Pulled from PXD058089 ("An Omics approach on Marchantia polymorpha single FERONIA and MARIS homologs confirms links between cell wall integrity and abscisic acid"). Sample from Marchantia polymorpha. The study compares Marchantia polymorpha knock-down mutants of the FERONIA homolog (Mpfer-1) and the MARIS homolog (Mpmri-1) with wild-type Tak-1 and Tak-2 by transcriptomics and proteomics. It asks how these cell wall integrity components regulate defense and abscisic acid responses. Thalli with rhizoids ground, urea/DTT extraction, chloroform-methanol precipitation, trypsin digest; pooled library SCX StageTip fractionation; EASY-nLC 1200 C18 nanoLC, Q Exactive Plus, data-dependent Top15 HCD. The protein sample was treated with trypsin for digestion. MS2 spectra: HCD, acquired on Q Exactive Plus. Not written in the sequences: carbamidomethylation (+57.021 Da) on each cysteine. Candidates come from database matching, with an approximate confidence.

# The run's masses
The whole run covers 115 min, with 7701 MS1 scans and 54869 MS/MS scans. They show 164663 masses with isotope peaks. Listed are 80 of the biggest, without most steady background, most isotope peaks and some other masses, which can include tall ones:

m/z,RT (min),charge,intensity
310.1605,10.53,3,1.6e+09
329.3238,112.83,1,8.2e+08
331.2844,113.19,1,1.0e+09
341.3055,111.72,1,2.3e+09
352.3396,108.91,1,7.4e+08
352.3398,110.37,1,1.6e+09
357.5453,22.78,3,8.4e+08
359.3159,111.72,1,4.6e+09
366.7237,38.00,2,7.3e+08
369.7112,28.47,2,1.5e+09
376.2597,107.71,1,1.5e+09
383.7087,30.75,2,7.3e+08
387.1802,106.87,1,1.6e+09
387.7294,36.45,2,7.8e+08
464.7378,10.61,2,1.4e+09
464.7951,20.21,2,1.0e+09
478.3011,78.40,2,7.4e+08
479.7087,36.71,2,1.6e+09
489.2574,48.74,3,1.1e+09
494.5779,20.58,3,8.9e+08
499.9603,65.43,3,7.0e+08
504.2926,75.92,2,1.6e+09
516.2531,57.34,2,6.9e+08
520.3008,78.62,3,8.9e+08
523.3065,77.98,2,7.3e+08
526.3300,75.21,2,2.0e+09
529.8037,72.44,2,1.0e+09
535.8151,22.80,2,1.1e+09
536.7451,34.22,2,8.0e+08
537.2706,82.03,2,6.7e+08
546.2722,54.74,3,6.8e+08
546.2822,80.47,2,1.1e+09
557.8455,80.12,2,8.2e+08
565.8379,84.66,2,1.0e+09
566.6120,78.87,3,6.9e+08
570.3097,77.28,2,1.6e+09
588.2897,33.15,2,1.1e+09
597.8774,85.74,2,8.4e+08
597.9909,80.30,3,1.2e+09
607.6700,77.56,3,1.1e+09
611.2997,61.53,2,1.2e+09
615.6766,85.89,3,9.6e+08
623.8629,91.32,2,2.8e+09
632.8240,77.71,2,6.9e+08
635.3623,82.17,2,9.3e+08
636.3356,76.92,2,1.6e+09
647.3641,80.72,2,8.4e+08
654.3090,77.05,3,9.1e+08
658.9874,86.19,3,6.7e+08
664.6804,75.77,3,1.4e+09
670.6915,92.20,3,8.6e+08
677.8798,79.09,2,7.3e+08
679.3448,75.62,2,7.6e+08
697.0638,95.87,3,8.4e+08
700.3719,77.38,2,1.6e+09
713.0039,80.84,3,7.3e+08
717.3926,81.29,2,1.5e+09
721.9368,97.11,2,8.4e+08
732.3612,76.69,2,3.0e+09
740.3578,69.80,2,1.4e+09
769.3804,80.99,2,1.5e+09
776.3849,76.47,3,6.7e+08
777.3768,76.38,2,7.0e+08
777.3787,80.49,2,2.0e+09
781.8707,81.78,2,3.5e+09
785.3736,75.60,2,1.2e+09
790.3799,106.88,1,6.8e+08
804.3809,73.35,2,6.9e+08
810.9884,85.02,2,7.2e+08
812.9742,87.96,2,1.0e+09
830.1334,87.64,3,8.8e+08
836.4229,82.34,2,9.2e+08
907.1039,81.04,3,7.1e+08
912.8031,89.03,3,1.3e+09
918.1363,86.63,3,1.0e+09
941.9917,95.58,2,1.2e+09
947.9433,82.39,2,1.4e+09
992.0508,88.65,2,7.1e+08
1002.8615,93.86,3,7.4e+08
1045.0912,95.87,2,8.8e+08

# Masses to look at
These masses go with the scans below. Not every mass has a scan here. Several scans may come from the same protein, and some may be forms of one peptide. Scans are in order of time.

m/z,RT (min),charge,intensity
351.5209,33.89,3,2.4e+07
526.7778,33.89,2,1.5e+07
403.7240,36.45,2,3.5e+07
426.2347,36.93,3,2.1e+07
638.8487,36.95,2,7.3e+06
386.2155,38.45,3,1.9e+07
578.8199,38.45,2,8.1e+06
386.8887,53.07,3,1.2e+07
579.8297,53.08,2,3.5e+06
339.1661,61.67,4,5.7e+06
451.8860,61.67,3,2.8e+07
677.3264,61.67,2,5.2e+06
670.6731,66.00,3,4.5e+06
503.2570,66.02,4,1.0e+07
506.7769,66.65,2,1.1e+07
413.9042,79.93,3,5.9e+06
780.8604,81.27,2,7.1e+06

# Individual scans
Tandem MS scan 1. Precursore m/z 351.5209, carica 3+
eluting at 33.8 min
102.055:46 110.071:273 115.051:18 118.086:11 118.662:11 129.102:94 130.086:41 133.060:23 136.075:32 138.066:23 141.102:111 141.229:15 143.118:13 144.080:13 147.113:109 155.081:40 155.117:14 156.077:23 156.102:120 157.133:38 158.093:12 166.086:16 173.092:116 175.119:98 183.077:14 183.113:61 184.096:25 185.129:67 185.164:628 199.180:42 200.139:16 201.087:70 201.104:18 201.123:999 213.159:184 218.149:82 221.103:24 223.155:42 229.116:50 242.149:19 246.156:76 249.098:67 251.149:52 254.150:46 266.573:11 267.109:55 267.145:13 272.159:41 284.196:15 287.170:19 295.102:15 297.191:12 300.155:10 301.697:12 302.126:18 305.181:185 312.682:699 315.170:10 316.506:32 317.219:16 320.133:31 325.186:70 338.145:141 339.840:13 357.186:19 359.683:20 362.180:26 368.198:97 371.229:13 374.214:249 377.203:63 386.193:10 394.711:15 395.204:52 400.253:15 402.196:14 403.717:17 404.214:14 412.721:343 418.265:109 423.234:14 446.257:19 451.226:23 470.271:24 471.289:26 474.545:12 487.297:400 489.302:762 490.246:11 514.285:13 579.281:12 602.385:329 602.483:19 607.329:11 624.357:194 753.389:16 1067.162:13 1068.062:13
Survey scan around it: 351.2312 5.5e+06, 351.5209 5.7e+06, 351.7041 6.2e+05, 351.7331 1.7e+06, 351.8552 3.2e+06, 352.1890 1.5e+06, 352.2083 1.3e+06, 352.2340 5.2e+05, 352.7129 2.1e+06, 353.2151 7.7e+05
Peptide: DIAEHLQAR 99%
Explained peaks:
102.055 imm(E)
110.071 imm(H)
157.133 internal IA-CO
158.093 y1-NH3
173.092 internal AE-CO
175.119 y1
183.077 internal AE-H2O
185.129 internal IA
201.087 internal AE
201.123 a2
223.155 internal HL-CO
229.116 b2
242.149 internal LQ
246.156 y2
249.098 internal EH-H2O
251.149 internal HL
267.109 internal EH
272.159 a3
300.155 b3
312.682 y5^2+
320.133 internal AEH-H2O
338.145 internal AEH
357.186 y3-NH3
368.198 y6-H2O^2+
374.214 y3
377.203 y6^2+
403.717 y7-H2O^2+
412.721 y7^2+
451.226 internal IAEH
470.271 y4-NH3
487.297 y4
607.329 y5-NH3
624.357 y5

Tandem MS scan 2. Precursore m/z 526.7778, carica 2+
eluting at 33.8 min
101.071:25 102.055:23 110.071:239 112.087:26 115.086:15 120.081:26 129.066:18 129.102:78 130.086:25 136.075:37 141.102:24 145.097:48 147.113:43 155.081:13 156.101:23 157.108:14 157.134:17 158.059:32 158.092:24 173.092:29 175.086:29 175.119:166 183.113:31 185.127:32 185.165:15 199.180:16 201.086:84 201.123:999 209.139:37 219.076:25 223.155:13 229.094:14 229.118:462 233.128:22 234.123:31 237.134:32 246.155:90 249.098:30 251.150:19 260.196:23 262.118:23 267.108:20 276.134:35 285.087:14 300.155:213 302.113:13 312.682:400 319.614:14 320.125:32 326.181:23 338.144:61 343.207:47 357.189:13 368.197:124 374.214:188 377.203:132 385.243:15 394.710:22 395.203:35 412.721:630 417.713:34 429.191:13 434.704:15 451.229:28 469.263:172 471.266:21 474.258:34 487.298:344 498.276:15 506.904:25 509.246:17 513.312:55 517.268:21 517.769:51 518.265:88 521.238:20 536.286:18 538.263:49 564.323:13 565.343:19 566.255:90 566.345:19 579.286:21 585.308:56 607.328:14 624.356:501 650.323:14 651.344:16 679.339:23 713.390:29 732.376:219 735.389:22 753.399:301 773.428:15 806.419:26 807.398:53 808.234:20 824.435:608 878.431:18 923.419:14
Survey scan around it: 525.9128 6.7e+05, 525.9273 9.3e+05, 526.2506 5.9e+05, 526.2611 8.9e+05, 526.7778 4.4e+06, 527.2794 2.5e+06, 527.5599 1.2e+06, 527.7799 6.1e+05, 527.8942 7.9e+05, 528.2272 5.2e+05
Same neutral mass as scan 1, in a different charge state and at about the same time. The peaks in common include that scan's y1, y2, y3, y4, y5, y5^2+, y6^2+ and y7^2+.
Peptide: DIAEHLQAR 99%
Explained peaks:
101.071 imm(Q)
102.055 imm(E)
110.071 imm(H)
112.087 imm(R-NH3)
157.108 y1-H2O
157.134 internal IA-CO
158.092 y1-NH3
173.092 internal AE-CO
175.119 y1
185.127 internal IA
201.086 internal AE
201.123 a2
223.155 internal HL-CO
229.118 b2
246.155 y2
249.098 internal EH-H2O
251.150 internal HL
267.108 internal EH
300.155 b3
312.682 y5^2+
338.144 internal AEH
357.189 y3-NH3
368.197 y6-H2O^2+
374.214 y3
377.203 y6^2+
412.721 y7^2+
451.229 internal IAEH
469.263 y8^2+
487.298 y4
517.769 p-H2O^2+
518.265 p-NH3^2+
538.263 a5
566.255 b5
607.328 y5-NH3
624.356 y5
651.344 a6
679.339 b6
735.389 y6-H2O
753.399 y6
806.419 y7-H2O
807.398 b7
824.435 y7
878.431 b8

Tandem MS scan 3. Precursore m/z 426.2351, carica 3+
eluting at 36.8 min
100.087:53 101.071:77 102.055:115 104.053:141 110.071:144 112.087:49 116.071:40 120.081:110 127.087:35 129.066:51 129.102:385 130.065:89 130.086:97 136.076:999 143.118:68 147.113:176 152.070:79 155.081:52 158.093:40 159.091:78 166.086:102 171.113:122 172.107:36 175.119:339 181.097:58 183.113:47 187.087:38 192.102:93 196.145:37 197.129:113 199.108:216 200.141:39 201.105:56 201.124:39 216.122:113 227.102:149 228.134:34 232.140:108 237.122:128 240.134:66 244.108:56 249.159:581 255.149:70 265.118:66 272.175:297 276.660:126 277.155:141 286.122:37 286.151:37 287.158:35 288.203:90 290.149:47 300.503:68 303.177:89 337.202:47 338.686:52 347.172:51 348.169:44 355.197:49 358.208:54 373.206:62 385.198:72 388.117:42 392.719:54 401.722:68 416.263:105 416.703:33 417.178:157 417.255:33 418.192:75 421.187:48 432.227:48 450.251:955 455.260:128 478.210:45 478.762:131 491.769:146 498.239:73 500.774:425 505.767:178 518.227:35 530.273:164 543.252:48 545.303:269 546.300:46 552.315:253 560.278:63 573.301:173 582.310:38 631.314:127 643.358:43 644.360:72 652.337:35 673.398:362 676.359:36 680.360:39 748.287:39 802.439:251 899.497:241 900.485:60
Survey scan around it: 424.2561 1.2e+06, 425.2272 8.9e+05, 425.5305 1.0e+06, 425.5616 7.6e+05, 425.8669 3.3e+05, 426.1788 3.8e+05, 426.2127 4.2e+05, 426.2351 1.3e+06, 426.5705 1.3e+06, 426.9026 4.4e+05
Peptide: LYTPEKEQLR 99%
Explained peaks:
101.071 imm(Q)
102.055 imm(E)
112.087 imm(R-NH3)
136.076 imm(Y)
158.093 y1-NH3
171.113 internal TP-CO
175.119 y1
181.097 internal TP-H2O
199.108 internal TP
227.102 internal PE
237.122 internal YT-CO
249.159 a2
265.118 internal YT
277.155 b2
288.203 y2
300.503 y7^3+
337.202 y5^2+
355.197 internal PEK
392.719 y6-H2O^2+
401.722 y6^2+
416.263 y3
450.251 y7^2+
491.769 y8-H2O^2+
500.774 y8^2+
545.303 y4
573.301 y9-H2O^2+
582.310 y9^2+
673.398 y5
802.439 y6
899.497 y7

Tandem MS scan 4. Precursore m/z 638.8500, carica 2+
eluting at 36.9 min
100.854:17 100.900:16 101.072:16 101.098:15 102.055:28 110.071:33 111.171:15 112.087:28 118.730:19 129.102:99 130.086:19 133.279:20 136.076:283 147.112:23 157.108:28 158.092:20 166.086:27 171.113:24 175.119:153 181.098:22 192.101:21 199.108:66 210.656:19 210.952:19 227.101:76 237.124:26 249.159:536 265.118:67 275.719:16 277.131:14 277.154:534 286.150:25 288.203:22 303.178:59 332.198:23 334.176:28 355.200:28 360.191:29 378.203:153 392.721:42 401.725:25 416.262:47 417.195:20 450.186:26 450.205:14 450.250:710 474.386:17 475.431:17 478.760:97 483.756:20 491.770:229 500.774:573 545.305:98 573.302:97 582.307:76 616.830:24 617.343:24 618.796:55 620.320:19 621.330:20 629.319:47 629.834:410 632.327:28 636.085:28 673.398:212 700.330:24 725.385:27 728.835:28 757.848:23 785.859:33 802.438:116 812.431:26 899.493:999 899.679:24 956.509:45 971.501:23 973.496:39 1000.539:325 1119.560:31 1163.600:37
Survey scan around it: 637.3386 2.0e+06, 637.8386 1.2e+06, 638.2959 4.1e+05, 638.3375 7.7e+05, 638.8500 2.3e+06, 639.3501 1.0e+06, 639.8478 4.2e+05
The same neutral mass as scan 3, in a different charge state and at about the same time. Shared peaks include scan 3's y4, y5, y6, y6^2+, y7, y7^2+, y8^2+ and y9^2+.
Peptide: LYTPEKEQLR 99%
Explained peaks:
101.072 imm(Q)
102.055 imm(E)
112.087 imm(R-NH3)
136.076 imm(Y)
157.108 y1-H2O
158.092 y1-NH3
171.113 internal TP-CO
175.119 y1
181.098 internal TP-H2O
199.108 internal TP
227.101 internal PE
237.124 internal YT-CO
249.159 a2
265.118 internal YT
277.154 b2
288.203 y2
355.200 internal PEK
360.191 b3-H2O
378.203 b3
392.721 y6-H2O^2+
401.725 y6^2+
416.262 y3
450.250 y7^2+
491.770 y8-H2O^2+
500.774 y8^2+
545.305 y4
573.302 y9-H2O^2+
582.307 y9^2+
673.398 y5
725.385 internal PEKEQL
802.438 y6
899.493 y7
1000.539 y8
1163.600 y9

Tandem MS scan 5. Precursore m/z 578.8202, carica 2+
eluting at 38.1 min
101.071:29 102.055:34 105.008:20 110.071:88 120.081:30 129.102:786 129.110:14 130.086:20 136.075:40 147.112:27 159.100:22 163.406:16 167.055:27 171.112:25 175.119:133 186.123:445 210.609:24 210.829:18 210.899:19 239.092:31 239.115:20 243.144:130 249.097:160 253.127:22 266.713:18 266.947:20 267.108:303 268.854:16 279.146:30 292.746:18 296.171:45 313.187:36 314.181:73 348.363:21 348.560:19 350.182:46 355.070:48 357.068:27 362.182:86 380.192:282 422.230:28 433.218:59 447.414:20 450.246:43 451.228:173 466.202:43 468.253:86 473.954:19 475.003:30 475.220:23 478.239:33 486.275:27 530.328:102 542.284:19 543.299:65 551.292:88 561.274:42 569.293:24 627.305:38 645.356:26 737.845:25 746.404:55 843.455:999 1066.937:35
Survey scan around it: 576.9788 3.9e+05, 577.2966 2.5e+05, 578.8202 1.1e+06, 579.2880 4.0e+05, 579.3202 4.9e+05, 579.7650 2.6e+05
Peptide: AGGKPTDILER 99%
Explained peaks:
101.071 a2
102.055 imm(E)
175.119 y1
243.144 internal GGK
296.171 b4-H2O
314.181 b4
362.182 b8-NH3^2+
422.230 y7^2+
486.275 y8^2+
530.328 y4
543.299 y10^2+
627.305 b7
645.356 y5
746.404 y6
843.455 y7

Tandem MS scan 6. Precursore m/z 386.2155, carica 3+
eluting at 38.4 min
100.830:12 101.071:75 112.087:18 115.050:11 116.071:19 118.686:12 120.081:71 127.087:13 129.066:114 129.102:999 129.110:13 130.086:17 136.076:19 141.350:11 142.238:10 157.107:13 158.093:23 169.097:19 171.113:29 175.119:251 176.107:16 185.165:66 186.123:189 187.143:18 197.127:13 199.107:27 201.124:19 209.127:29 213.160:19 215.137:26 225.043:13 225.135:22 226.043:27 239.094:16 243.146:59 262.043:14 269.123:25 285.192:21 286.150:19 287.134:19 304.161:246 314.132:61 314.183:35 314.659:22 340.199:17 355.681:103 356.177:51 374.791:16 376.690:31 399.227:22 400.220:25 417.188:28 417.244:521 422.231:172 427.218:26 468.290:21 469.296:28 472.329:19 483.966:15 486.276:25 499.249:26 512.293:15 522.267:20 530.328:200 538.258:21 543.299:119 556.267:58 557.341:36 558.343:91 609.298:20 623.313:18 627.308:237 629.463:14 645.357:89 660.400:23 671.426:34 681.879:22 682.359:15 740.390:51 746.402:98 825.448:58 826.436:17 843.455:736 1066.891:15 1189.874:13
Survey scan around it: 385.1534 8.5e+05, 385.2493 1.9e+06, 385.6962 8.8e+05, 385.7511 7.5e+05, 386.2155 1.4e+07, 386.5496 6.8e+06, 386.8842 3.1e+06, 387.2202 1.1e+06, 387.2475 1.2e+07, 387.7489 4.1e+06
The same neutral mass as scan 5, at another charge and at about the same time. The peaks in common include scan 5's y1, y4, y5, y6, y7, y7^2+, y8^2+ and y10^2+.
Peptide: AGGKPTDILER 99%
Explained peaks:
101.071 a2
112.087 imm(R-NH3)
115.050 internal GG
129.066 b2
157.107 y1-H2O
158.093 a3
171.113 internal PT-CO
175.119 y1
186.123 internal GK
199.107 internal PT
209.127 y3^2+
243.146 internal GGK
286.150 y2-H2O
287.134 y2-NH3
304.161 y2
314.132 internal PTD
314.183 b4
340.199 internal GGKP
400.220 y3-NH3
417.244 y3
422.231 y7^2+
427.218 internal PTDI
486.276 y8^2+
530.328 y4
543.299 y10^2+
609.298 b7-H2O
627.308 b7
645.357 y5
740.390 b8
746.402 y6
825.448 y7-H2O
826.436 y7-NH3
843.455 y7

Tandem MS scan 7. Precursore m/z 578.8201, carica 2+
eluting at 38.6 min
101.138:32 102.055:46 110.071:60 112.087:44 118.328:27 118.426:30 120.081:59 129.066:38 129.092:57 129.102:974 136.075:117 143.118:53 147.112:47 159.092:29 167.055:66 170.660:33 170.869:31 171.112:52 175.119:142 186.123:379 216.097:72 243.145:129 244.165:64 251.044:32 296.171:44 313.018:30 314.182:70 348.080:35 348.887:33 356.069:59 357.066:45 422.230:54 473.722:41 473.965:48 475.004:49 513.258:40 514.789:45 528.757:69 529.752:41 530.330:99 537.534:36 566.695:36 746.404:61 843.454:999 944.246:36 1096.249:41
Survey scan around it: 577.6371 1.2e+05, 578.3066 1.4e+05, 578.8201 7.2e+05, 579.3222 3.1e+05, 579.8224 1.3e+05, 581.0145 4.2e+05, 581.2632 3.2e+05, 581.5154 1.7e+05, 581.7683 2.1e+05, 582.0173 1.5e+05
The same precursor as scan 5. Shared peaks include scan 5's b4, y1, y4, y6, y7 and y7^2+.
Peptide: AGGKPTDILER 98%
Explained peaks:
102.055 imm(E)
112.087 imm(R-NH3)
129.066 b2
175.119 y1
243.145 internal GGK
296.171 b4-H2O
314.182 b4
422.230 y7^2+
514.789 y9^2+
530.330 y4
746.404 y6
843.454 y7

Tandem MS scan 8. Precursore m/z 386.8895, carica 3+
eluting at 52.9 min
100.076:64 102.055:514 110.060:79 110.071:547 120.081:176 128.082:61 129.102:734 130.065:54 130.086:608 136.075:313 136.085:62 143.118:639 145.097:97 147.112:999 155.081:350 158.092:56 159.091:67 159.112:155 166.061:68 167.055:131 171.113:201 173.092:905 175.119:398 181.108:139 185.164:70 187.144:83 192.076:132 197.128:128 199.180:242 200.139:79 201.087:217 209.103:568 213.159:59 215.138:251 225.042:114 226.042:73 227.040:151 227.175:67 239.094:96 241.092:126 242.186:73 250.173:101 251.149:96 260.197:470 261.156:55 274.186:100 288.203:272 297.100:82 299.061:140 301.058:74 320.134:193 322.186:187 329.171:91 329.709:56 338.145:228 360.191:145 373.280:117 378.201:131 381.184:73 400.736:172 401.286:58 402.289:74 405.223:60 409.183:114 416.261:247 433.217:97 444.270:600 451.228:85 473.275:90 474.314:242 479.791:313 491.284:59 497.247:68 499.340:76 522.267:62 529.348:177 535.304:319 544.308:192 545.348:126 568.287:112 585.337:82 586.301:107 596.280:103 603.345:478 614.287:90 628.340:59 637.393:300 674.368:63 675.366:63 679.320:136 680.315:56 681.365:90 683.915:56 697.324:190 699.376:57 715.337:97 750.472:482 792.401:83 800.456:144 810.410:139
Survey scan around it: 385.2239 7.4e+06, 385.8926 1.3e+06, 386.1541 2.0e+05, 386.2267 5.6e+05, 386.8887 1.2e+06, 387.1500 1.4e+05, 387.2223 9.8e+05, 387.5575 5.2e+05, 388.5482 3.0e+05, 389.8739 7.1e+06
Peptide: AEAHLYTIIK 99%
Explained peaks:
102.055 imm(E)
110.071 imm(H)
129.102 y1-H2O
130.086 y1-NH3
136.075 imm(Y)
147.112 y1
173.092 a2
187.144 y3^2+
201.087 b2
242.186 y2-H2O
260.197 y2
320.134 internal EAH-H2O
322.186 internal AHL
338.145 internal EAH
360.191 internal LYT-H2O
373.280 y3
378.201 internal LYT
409.183 b4
444.270 y7^2+
451.228 internal EAHL
479.791 y8^2+
491.284 internal LYTI
522.267 b5
535.304 y9-H2O^2+
544.308 y9^2+
637.393 y5
750.472 y6

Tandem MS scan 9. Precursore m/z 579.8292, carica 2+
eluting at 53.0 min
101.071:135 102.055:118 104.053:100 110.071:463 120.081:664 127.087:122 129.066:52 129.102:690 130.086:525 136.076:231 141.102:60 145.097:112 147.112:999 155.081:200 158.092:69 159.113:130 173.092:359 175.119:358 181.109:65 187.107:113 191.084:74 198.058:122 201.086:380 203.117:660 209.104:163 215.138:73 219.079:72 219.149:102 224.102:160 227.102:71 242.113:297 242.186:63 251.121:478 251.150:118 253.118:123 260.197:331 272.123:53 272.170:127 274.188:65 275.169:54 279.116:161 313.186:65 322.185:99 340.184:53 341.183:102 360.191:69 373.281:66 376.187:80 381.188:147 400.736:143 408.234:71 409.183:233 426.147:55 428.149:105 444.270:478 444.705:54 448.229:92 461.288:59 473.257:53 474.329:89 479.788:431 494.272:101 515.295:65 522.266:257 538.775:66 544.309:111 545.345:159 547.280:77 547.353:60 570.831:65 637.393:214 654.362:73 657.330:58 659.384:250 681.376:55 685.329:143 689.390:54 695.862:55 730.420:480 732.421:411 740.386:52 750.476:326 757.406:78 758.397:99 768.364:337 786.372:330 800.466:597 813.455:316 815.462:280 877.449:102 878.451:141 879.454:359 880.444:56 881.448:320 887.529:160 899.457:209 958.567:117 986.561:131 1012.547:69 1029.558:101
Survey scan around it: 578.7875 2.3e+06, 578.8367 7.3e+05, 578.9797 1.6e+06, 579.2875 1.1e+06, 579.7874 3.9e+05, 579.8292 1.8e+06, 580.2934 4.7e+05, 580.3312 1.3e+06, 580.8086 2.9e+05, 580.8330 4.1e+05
The same neutral mass as scan 8, in a different charge state and at about the same time. Recurring here: scan 8's y1, y2, y3, y5, y6, y7^2+, y8^2+ and y9^2+.
Peptide: AEAHLYTIIK 99%
Explained peaks:
102.055 imm(E)
110.071 imm(H)
129.102 y1-H2O
130.086 y1-NH3
136.076 imm(Y)
147.112 y1
173.092 a2
201.086 b2
242.186 y2-H2O
260.197 y2
272.123 b3
322.185 internal AHL
373.281 y3
381.188 a4
409.183 b4
444.270 y7^2+
474.329 y4
479.788 y8^2+
494.272 a5
522.266 b5
544.309 y9^2+
570.831 p-H2O^2+
637.393 y5
657.330 a6
685.329 b6
750.476 y6
768.364 b7-H2O
786.372 b7
881.448 b8-H2O
887.529 y7
899.457 b8
958.567 y8
1012.547 b9

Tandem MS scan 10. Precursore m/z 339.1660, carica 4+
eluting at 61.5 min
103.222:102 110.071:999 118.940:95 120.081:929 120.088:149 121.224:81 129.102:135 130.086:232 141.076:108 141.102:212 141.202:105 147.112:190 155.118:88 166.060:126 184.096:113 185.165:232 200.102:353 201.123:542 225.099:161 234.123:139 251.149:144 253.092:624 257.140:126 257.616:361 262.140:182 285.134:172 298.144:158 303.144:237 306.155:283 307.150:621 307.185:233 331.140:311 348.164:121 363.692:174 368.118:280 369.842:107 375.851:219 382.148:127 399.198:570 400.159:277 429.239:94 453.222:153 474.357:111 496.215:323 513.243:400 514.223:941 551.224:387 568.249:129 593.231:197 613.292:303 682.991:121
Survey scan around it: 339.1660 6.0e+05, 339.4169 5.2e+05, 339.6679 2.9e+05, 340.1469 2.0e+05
Peptide: DIHFDLVDHDK 99%
Explained peaks:
110.071 imm(H)
120.081 imm(F)
129.102 y1-H2O
130.086 y1-NH3
147.112 y1
200.102 y3^2+
201.123 a2
225.099 internal DH-CO
251.149 internal IH
253.092 internal DH
257.140 internal HF-CO
257.616 y4^2+
262.140 y2
285.134 internal HF
298.144 y5-H2O^2+
307.150 y5^2+
348.164 b3-H2O
363.692 y6^2+
368.118 internal DHD
375.851 y9^3+
399.198 y3
400.159 internal HFD
496.215 y4-H2O
513.243 b4
514.223 y4
613.292 y5

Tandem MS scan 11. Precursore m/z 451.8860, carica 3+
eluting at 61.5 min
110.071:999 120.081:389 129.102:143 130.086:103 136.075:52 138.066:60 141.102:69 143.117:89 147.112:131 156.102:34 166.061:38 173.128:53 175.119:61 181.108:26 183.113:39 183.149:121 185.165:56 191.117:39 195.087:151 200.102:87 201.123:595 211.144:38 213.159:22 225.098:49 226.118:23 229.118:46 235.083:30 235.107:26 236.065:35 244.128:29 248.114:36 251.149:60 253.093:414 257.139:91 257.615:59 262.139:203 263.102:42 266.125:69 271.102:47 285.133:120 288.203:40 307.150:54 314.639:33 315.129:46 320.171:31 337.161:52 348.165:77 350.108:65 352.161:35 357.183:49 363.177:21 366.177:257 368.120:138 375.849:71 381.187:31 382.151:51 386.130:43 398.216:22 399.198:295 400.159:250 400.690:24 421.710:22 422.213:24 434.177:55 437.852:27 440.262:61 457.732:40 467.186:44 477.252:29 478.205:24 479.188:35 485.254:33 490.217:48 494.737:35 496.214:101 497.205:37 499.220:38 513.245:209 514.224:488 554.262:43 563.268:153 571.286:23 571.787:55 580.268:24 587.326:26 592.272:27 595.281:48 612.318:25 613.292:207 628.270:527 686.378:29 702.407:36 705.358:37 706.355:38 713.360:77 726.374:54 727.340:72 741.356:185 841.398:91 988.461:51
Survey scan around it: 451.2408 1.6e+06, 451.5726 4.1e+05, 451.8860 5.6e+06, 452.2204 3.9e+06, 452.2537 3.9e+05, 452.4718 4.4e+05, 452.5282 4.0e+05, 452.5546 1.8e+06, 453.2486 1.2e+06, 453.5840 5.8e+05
Same neutral mass as scan 10, at another charge and at about the same time. Recurring here: that scan's y2, y3, y3^2+, y4, y4^2+, y5, y5^2+ and y9^3+.
Peptide: DIHFDLVDHDK 99%
Explained peaks:
110.071 imm(H)
120.081 imm(F)
129.102 y1-H2O
130.086 y1-NH3
147.112 y1
185.165 internal LV-CO
200.102 y3^2+
201.123 a2
213.159 internal LV
225.098 internal DH-CO
229.118 b2
235.107 internal FD-CO
244.128 y2-H2O
251.149 internal IH
253.093 internal DH
257.139 internal HF-CO
257.615 y4^2+
262.139 y2
263.102 internal FD
285.133 internal HF
307.150 y5^2+
314.639 b5^2+
348.165 b3-H2O
352.161 internal VDH
366.177 b3
368.120 internal DHD
375.849 y9^3+
381.187 y3-H2O
398.216 internal IHF
399.198 y3
400.159 internal HFD
467.186 internal VDHD
494.737 y8^2+
496.214 y4-H2O
513.245 b4
514.224 y4
554.262 y9-H2O^2+
563.268 y9^2+
595.281 y5-H2O
613.292 y5
628.270 b5
713.360 a6
726.374 y6
741.356 b6
841.398 y7
988.461 y8

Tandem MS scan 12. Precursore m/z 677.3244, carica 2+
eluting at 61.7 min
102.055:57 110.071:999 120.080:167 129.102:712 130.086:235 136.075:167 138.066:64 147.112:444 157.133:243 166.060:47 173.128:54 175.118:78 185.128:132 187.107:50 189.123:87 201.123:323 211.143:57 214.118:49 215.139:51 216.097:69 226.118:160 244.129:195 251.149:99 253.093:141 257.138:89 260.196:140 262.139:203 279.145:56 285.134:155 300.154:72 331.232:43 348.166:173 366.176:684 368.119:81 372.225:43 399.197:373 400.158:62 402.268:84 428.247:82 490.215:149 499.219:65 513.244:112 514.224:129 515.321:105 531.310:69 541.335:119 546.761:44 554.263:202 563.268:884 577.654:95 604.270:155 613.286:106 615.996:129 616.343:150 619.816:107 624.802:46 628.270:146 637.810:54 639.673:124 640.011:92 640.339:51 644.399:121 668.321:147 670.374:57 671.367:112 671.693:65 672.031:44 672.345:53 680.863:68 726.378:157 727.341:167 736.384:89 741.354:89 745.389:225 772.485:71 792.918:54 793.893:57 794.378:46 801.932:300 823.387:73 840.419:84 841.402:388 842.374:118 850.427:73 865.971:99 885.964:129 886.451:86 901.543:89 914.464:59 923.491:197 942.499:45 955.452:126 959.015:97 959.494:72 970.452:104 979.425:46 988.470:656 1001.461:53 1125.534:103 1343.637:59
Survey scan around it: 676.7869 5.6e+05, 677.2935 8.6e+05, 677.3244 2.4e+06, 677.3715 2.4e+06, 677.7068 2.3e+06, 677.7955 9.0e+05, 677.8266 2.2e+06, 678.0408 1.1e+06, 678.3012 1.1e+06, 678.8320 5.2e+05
The same neutral mass as scan 10, in a different charge state and at about the same time. Recurring here: scan 10's b4, y1, y2, y3 and y4.
Peptide: DIHFDLVDHDK 99%
Explained peaks:
110.071 imm(H)
120.080 imm(F)
129.102 y1-H2O
130.086 y1-NH3
147.112 y1
201.123 a2
244.129 y2-H2O
251.149 internal IH
253.093 internal DH
257.138 internal HF-CO
262.139 y2
285.134 internal HF
348.166 b3-H2O
366.176 b3
368.119 internal DHD
399.197 y3
400.158 internal HFD
513.244 b4
514.224 y4
546.761 b9^2+
554.263 y9-H2O^2+
563.268 y9^2+
604.270 b10^2+
619.816 y10^2+
628.270 b5
668.321 p-H2O^2+
726.378 y6
741.354 b6
823.387 y7-H2O
840.419 b7
841.402 y7
955.452 b8
970.452 y8-H2O
988.470 y8
1125.534 y9

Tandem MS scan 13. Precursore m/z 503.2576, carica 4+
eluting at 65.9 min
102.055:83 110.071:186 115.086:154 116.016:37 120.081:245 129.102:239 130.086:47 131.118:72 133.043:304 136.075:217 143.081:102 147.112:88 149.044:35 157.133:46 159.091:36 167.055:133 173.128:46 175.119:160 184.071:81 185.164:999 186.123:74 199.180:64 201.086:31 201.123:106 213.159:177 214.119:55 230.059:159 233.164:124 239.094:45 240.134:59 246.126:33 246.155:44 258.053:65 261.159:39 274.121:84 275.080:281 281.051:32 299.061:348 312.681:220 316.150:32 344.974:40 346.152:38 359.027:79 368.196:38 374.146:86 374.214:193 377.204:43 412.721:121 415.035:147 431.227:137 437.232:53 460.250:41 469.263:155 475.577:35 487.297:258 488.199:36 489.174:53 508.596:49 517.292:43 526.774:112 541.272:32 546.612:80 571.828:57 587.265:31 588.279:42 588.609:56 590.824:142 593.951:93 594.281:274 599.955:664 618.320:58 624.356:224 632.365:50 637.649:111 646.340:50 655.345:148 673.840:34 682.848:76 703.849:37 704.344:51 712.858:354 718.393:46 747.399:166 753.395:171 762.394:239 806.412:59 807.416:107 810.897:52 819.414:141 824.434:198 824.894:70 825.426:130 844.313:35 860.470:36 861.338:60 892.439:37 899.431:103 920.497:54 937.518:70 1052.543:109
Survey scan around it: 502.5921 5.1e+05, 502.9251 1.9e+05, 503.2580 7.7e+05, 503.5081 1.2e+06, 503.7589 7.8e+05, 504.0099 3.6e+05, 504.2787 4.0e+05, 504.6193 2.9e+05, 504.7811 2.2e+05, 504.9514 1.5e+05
Against scan 2, the neutral mass is about 957.46 Da heavier. Shared peaks include scan 2's y4, y5, y5^2+, y6, y6^2+, y7, y7^2+ and y8^2+.
Peptide: VICNVDEKDIAEHLQAR 99%
Explained peaks:
102.055 imm(E)
110.071 imm(H)
133.043 imm(C(cam))
175.119 y1
185.164 a2
186.123 internal NV-CO
201.086 internal AE
213.159 b2
214.119 internal NV
246.126 internal IC-CO
246.155 y2
274.121 internal IC
275.080 internal CN
312.681 y5^2+
368.196 y6-H2O^2+
374.146 internal CNV
374.214 y3
377.204 y6^2+
412.721 y7^2+
437.232 y11^3+
469.263 y8^2+
475.577 y12^3+
487.297 y4
488.199 internal DEKD
489.174 internal CNVD
508.596 y13^3+
526.774 y9^2+
546.612 y14^3+
590.824 y10^2+
599.955 y15^3+
624.356 y5
637.649 y16^3+
646.340 y11-H2O^2+
655.345 y11^2+
703.849 y12-H2O^2+
704.344 y12-NH3^2+
712.858 y12^2+
753.395 y6
762.394 y13^2+
807.416 y7-NH3
810.897 y14-NH3^2+
819.414 y14^2+
824.434 y7
899.431 y15^2+
920.497 y8-NH3
937.518 y8
1052.543 y9

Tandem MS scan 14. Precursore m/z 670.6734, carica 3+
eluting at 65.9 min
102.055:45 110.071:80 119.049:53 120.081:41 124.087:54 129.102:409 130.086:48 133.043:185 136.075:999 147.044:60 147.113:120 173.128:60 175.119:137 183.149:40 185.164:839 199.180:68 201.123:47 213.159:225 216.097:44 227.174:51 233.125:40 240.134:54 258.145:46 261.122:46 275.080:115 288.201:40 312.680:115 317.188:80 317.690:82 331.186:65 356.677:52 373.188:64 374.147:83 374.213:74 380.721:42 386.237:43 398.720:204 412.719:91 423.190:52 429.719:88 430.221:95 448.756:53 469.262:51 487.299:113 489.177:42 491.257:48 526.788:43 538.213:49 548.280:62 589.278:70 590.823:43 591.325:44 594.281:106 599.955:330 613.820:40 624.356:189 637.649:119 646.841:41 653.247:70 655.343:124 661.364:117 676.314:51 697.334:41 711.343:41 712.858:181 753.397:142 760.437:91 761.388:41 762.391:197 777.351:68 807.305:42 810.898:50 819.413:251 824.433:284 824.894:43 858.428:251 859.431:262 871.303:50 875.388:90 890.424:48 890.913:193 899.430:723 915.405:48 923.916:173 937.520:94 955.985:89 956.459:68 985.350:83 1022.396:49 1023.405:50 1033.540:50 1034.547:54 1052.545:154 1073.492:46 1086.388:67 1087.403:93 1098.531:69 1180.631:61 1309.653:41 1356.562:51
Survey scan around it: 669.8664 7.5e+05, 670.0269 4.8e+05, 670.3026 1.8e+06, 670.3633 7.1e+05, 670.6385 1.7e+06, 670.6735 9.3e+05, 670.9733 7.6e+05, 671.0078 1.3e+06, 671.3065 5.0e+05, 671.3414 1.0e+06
Same neutral mass as scan 13, in a different charge state and at about the same time. The peaks in common include scan 13's y10^2+, y11^2+, y12^2+, y13^2+, y14^2+, y15^2+, y15^3+ and y16^3+.
Peptide: VICNVDEKDIAEHLQAR 99%
Explained peaks:
102.055 imm(E)
110.071 imm(H)
133.043 imm(C(cam))
175.119 y1
185.164 a2
213.159 b2
240.134 internal EK-H2O
258.145 internal EK
275.080 internal CN
312.680 y5^2+
373.188 b3
374.147 internal CNV
374.213 y3
412.719 y7^2+
469.262 y8^2+
487.299 y4
489.177 internal CNVD
590.823 y10^2+
591.325 y10^2+ iso1
599.955 y15^3+
624.356 y5
637.649 y16^3+
655.343 y11^2+
712.858 y12^2+
753.397 y6
762.391 y13^2+
810.898 y14-NH3^2+
819.413 y14^2+
824.433 y7
890.424 y15-H2O^2+
890.913 y15-NH3^2+
899.430 y15^2+
937.520 y8
1052.545 y9
1073.492 b9
1180.631 y10

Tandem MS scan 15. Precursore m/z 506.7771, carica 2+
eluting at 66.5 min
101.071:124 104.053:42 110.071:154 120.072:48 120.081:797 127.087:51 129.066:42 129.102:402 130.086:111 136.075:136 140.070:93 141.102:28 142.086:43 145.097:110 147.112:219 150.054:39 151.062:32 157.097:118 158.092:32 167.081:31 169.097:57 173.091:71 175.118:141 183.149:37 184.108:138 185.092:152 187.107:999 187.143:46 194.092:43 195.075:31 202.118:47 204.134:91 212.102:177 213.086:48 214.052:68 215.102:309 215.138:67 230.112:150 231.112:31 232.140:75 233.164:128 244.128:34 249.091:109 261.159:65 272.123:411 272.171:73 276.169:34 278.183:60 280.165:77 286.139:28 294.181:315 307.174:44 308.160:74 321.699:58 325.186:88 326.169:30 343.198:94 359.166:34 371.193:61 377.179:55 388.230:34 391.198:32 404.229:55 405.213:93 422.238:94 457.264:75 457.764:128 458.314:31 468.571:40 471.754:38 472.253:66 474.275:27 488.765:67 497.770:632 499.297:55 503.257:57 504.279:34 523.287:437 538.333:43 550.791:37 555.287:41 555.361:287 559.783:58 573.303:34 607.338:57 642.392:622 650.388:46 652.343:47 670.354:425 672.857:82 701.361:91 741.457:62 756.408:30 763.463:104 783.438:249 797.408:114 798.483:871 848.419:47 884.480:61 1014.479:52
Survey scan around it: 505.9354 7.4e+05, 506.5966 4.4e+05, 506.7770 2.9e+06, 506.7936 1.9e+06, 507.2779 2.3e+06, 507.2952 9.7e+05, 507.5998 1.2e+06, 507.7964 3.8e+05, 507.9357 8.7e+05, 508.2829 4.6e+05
Peptide: QTLFTQFK 99%
Explained peaks:
101.071 a1
120.081 imm(F)
129.102 y1-H2O
130.086 y1-NH3
147.112 y1
202.118 a2
212.102 b2-H2O
213.086 b2-NH3
230.112 b2
276.169 y2-H2O
294.181 y2
325.186 b3-H2O
326.169 b3-NH3
343.198 b3
377.179 internal FTQ
404.229 y3-H2O
405.213 y3-NH3
422.238 y3
472.253 b4-H2O
497.770 p-H2O^2+
523.287 y4
573.303 b5-H2O
652.343 y5-H2O
670.354 y5
701.361 b6-H2O
783.438 y6
884.480 y7
Likely co-fragmented peptide: DVGVSPGLLR [z=2] - y1 175.118, b2 215.102, b3 272.123, b4 371.193, y5 555.361, y6 642.392, y7 741.457, y8 798.483

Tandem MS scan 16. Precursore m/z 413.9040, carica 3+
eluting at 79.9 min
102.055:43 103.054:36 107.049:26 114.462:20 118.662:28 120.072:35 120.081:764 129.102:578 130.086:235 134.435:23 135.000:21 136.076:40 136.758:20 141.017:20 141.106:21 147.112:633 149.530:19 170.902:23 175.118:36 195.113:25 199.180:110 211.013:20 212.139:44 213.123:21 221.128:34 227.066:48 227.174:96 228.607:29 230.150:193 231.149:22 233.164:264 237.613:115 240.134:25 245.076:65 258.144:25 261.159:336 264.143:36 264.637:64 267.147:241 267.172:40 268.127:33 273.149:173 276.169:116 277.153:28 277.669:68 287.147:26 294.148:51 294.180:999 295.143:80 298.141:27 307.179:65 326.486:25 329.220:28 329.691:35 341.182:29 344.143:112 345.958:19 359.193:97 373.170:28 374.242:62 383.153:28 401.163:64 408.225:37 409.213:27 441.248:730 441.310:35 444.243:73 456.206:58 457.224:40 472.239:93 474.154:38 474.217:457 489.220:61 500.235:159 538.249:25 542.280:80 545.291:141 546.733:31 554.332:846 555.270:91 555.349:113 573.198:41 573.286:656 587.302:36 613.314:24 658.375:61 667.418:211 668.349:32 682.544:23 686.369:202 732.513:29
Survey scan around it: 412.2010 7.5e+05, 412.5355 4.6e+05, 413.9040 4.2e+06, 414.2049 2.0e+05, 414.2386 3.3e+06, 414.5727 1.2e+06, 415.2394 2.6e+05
Peptide: TKEDVLLFFK 99%
Explained peaks:
102.055 imm(E)
120.081 imm(F)
129.102 y1-H2O
130.086 y1-NH3
147.112 y1
199.180 internal LL-CO
212.139 b2-H2O
213.123 b2-NH3
221.128 y3^2+
227.066 internal ED-H2O
227.174 internal LL
228.607 b4-H2O^2+
230.150 b2
233.164 internal LF-CO
237.613 b4^2+
240.134 internal KE-H2O
245.076 internal ED
258.144 internal KE
261.159 internal LF
267.147 internal FF-CO
276.169 y2-H2O
277.153 y2-NH3
277.669 y4^2+
287.147 b5^2+
294.180 y2
295.143 internal FF
341.182 b3-H2O
344.143 internal EDV
359.193 b3
373.170 internal KED
374.242 internal LLF
408.225 p-NH3^3+
441.248 y3
456.206 b4-H2O
472.239 internal KEDV
474.217 b4
545.291 a5
554.332 y4
555.270 b5-H2O
573.286 b5
658.375 a6
667.418 y5
686.369 b6

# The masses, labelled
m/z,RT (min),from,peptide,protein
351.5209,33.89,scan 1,DIAEHLQAR,ubiquitinyl hydrolase 1 (A0A176W5H6)
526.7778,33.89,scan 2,DIAEHLQAR,ubiquitinyl hydrolase 1 (A0A176W5H6)
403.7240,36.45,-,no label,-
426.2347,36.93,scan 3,LYTPEKEQLR,ubiquitinyl hydrolase 1 (A0A176W5H6)
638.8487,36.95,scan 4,LYTPEKEQLR,ubiquitinyl hydrolase 1 (A0A176W5H6)
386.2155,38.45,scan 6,AGGKPTDILER,ubiquitinyl hydrolase 1 (A0A176W5H6)
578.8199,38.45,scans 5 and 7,AGGKPTDILER,ubiquitinyl hydrolase 1 (A0A176W5H6)
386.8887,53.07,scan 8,AEAHLYTIIK,ubiquitinyl hydrolase 1 (A0A176W5H6)
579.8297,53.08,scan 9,AEAHLYTIIK,ubiquitinyl hydrolase 1 (A0A176W5H6)
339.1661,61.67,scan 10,DIHFDLVDHDK,ubiquitinyl hydrolase 1 (A0A176W5H6)
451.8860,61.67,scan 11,DIHFDLVDHDK,ubiquitinyl hydrolase 1 (A0A176W5H6)
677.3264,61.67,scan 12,DIHFDLVDHDK,ubiquitinyl hydrolase 1 (A0A176W5H6)
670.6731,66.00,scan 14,VICNVDEKDIAEHLQAR,ubiquitinyl hydrolase 1 (A0A176W5H6)
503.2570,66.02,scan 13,VICNVDEKDIAEHLQAR,ubiquitinyl hydrolase 1 (A0A176W5H6)
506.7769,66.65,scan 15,QTLFTQFK,ubiquitinyl hydrolase 1 (A0A176W5H6)
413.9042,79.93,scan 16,TKEDVLLFFK,ubiquitinyl hydrolase 1 (A0A176W5H6)
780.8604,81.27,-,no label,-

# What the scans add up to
- Scans 1, 2, 3, 4, 5, 6, 7, 8, 9, 10, 11, 12, 13, 14, 15 and 16: 8 peptides of ubiquitinyl hydrolase 1 (AXG93_2334s1170, A0A176W5H6). These scans cover residues 536-552, 568-577, 591-601, 610-617, 697-716 and 725-735 of its 1131 residues.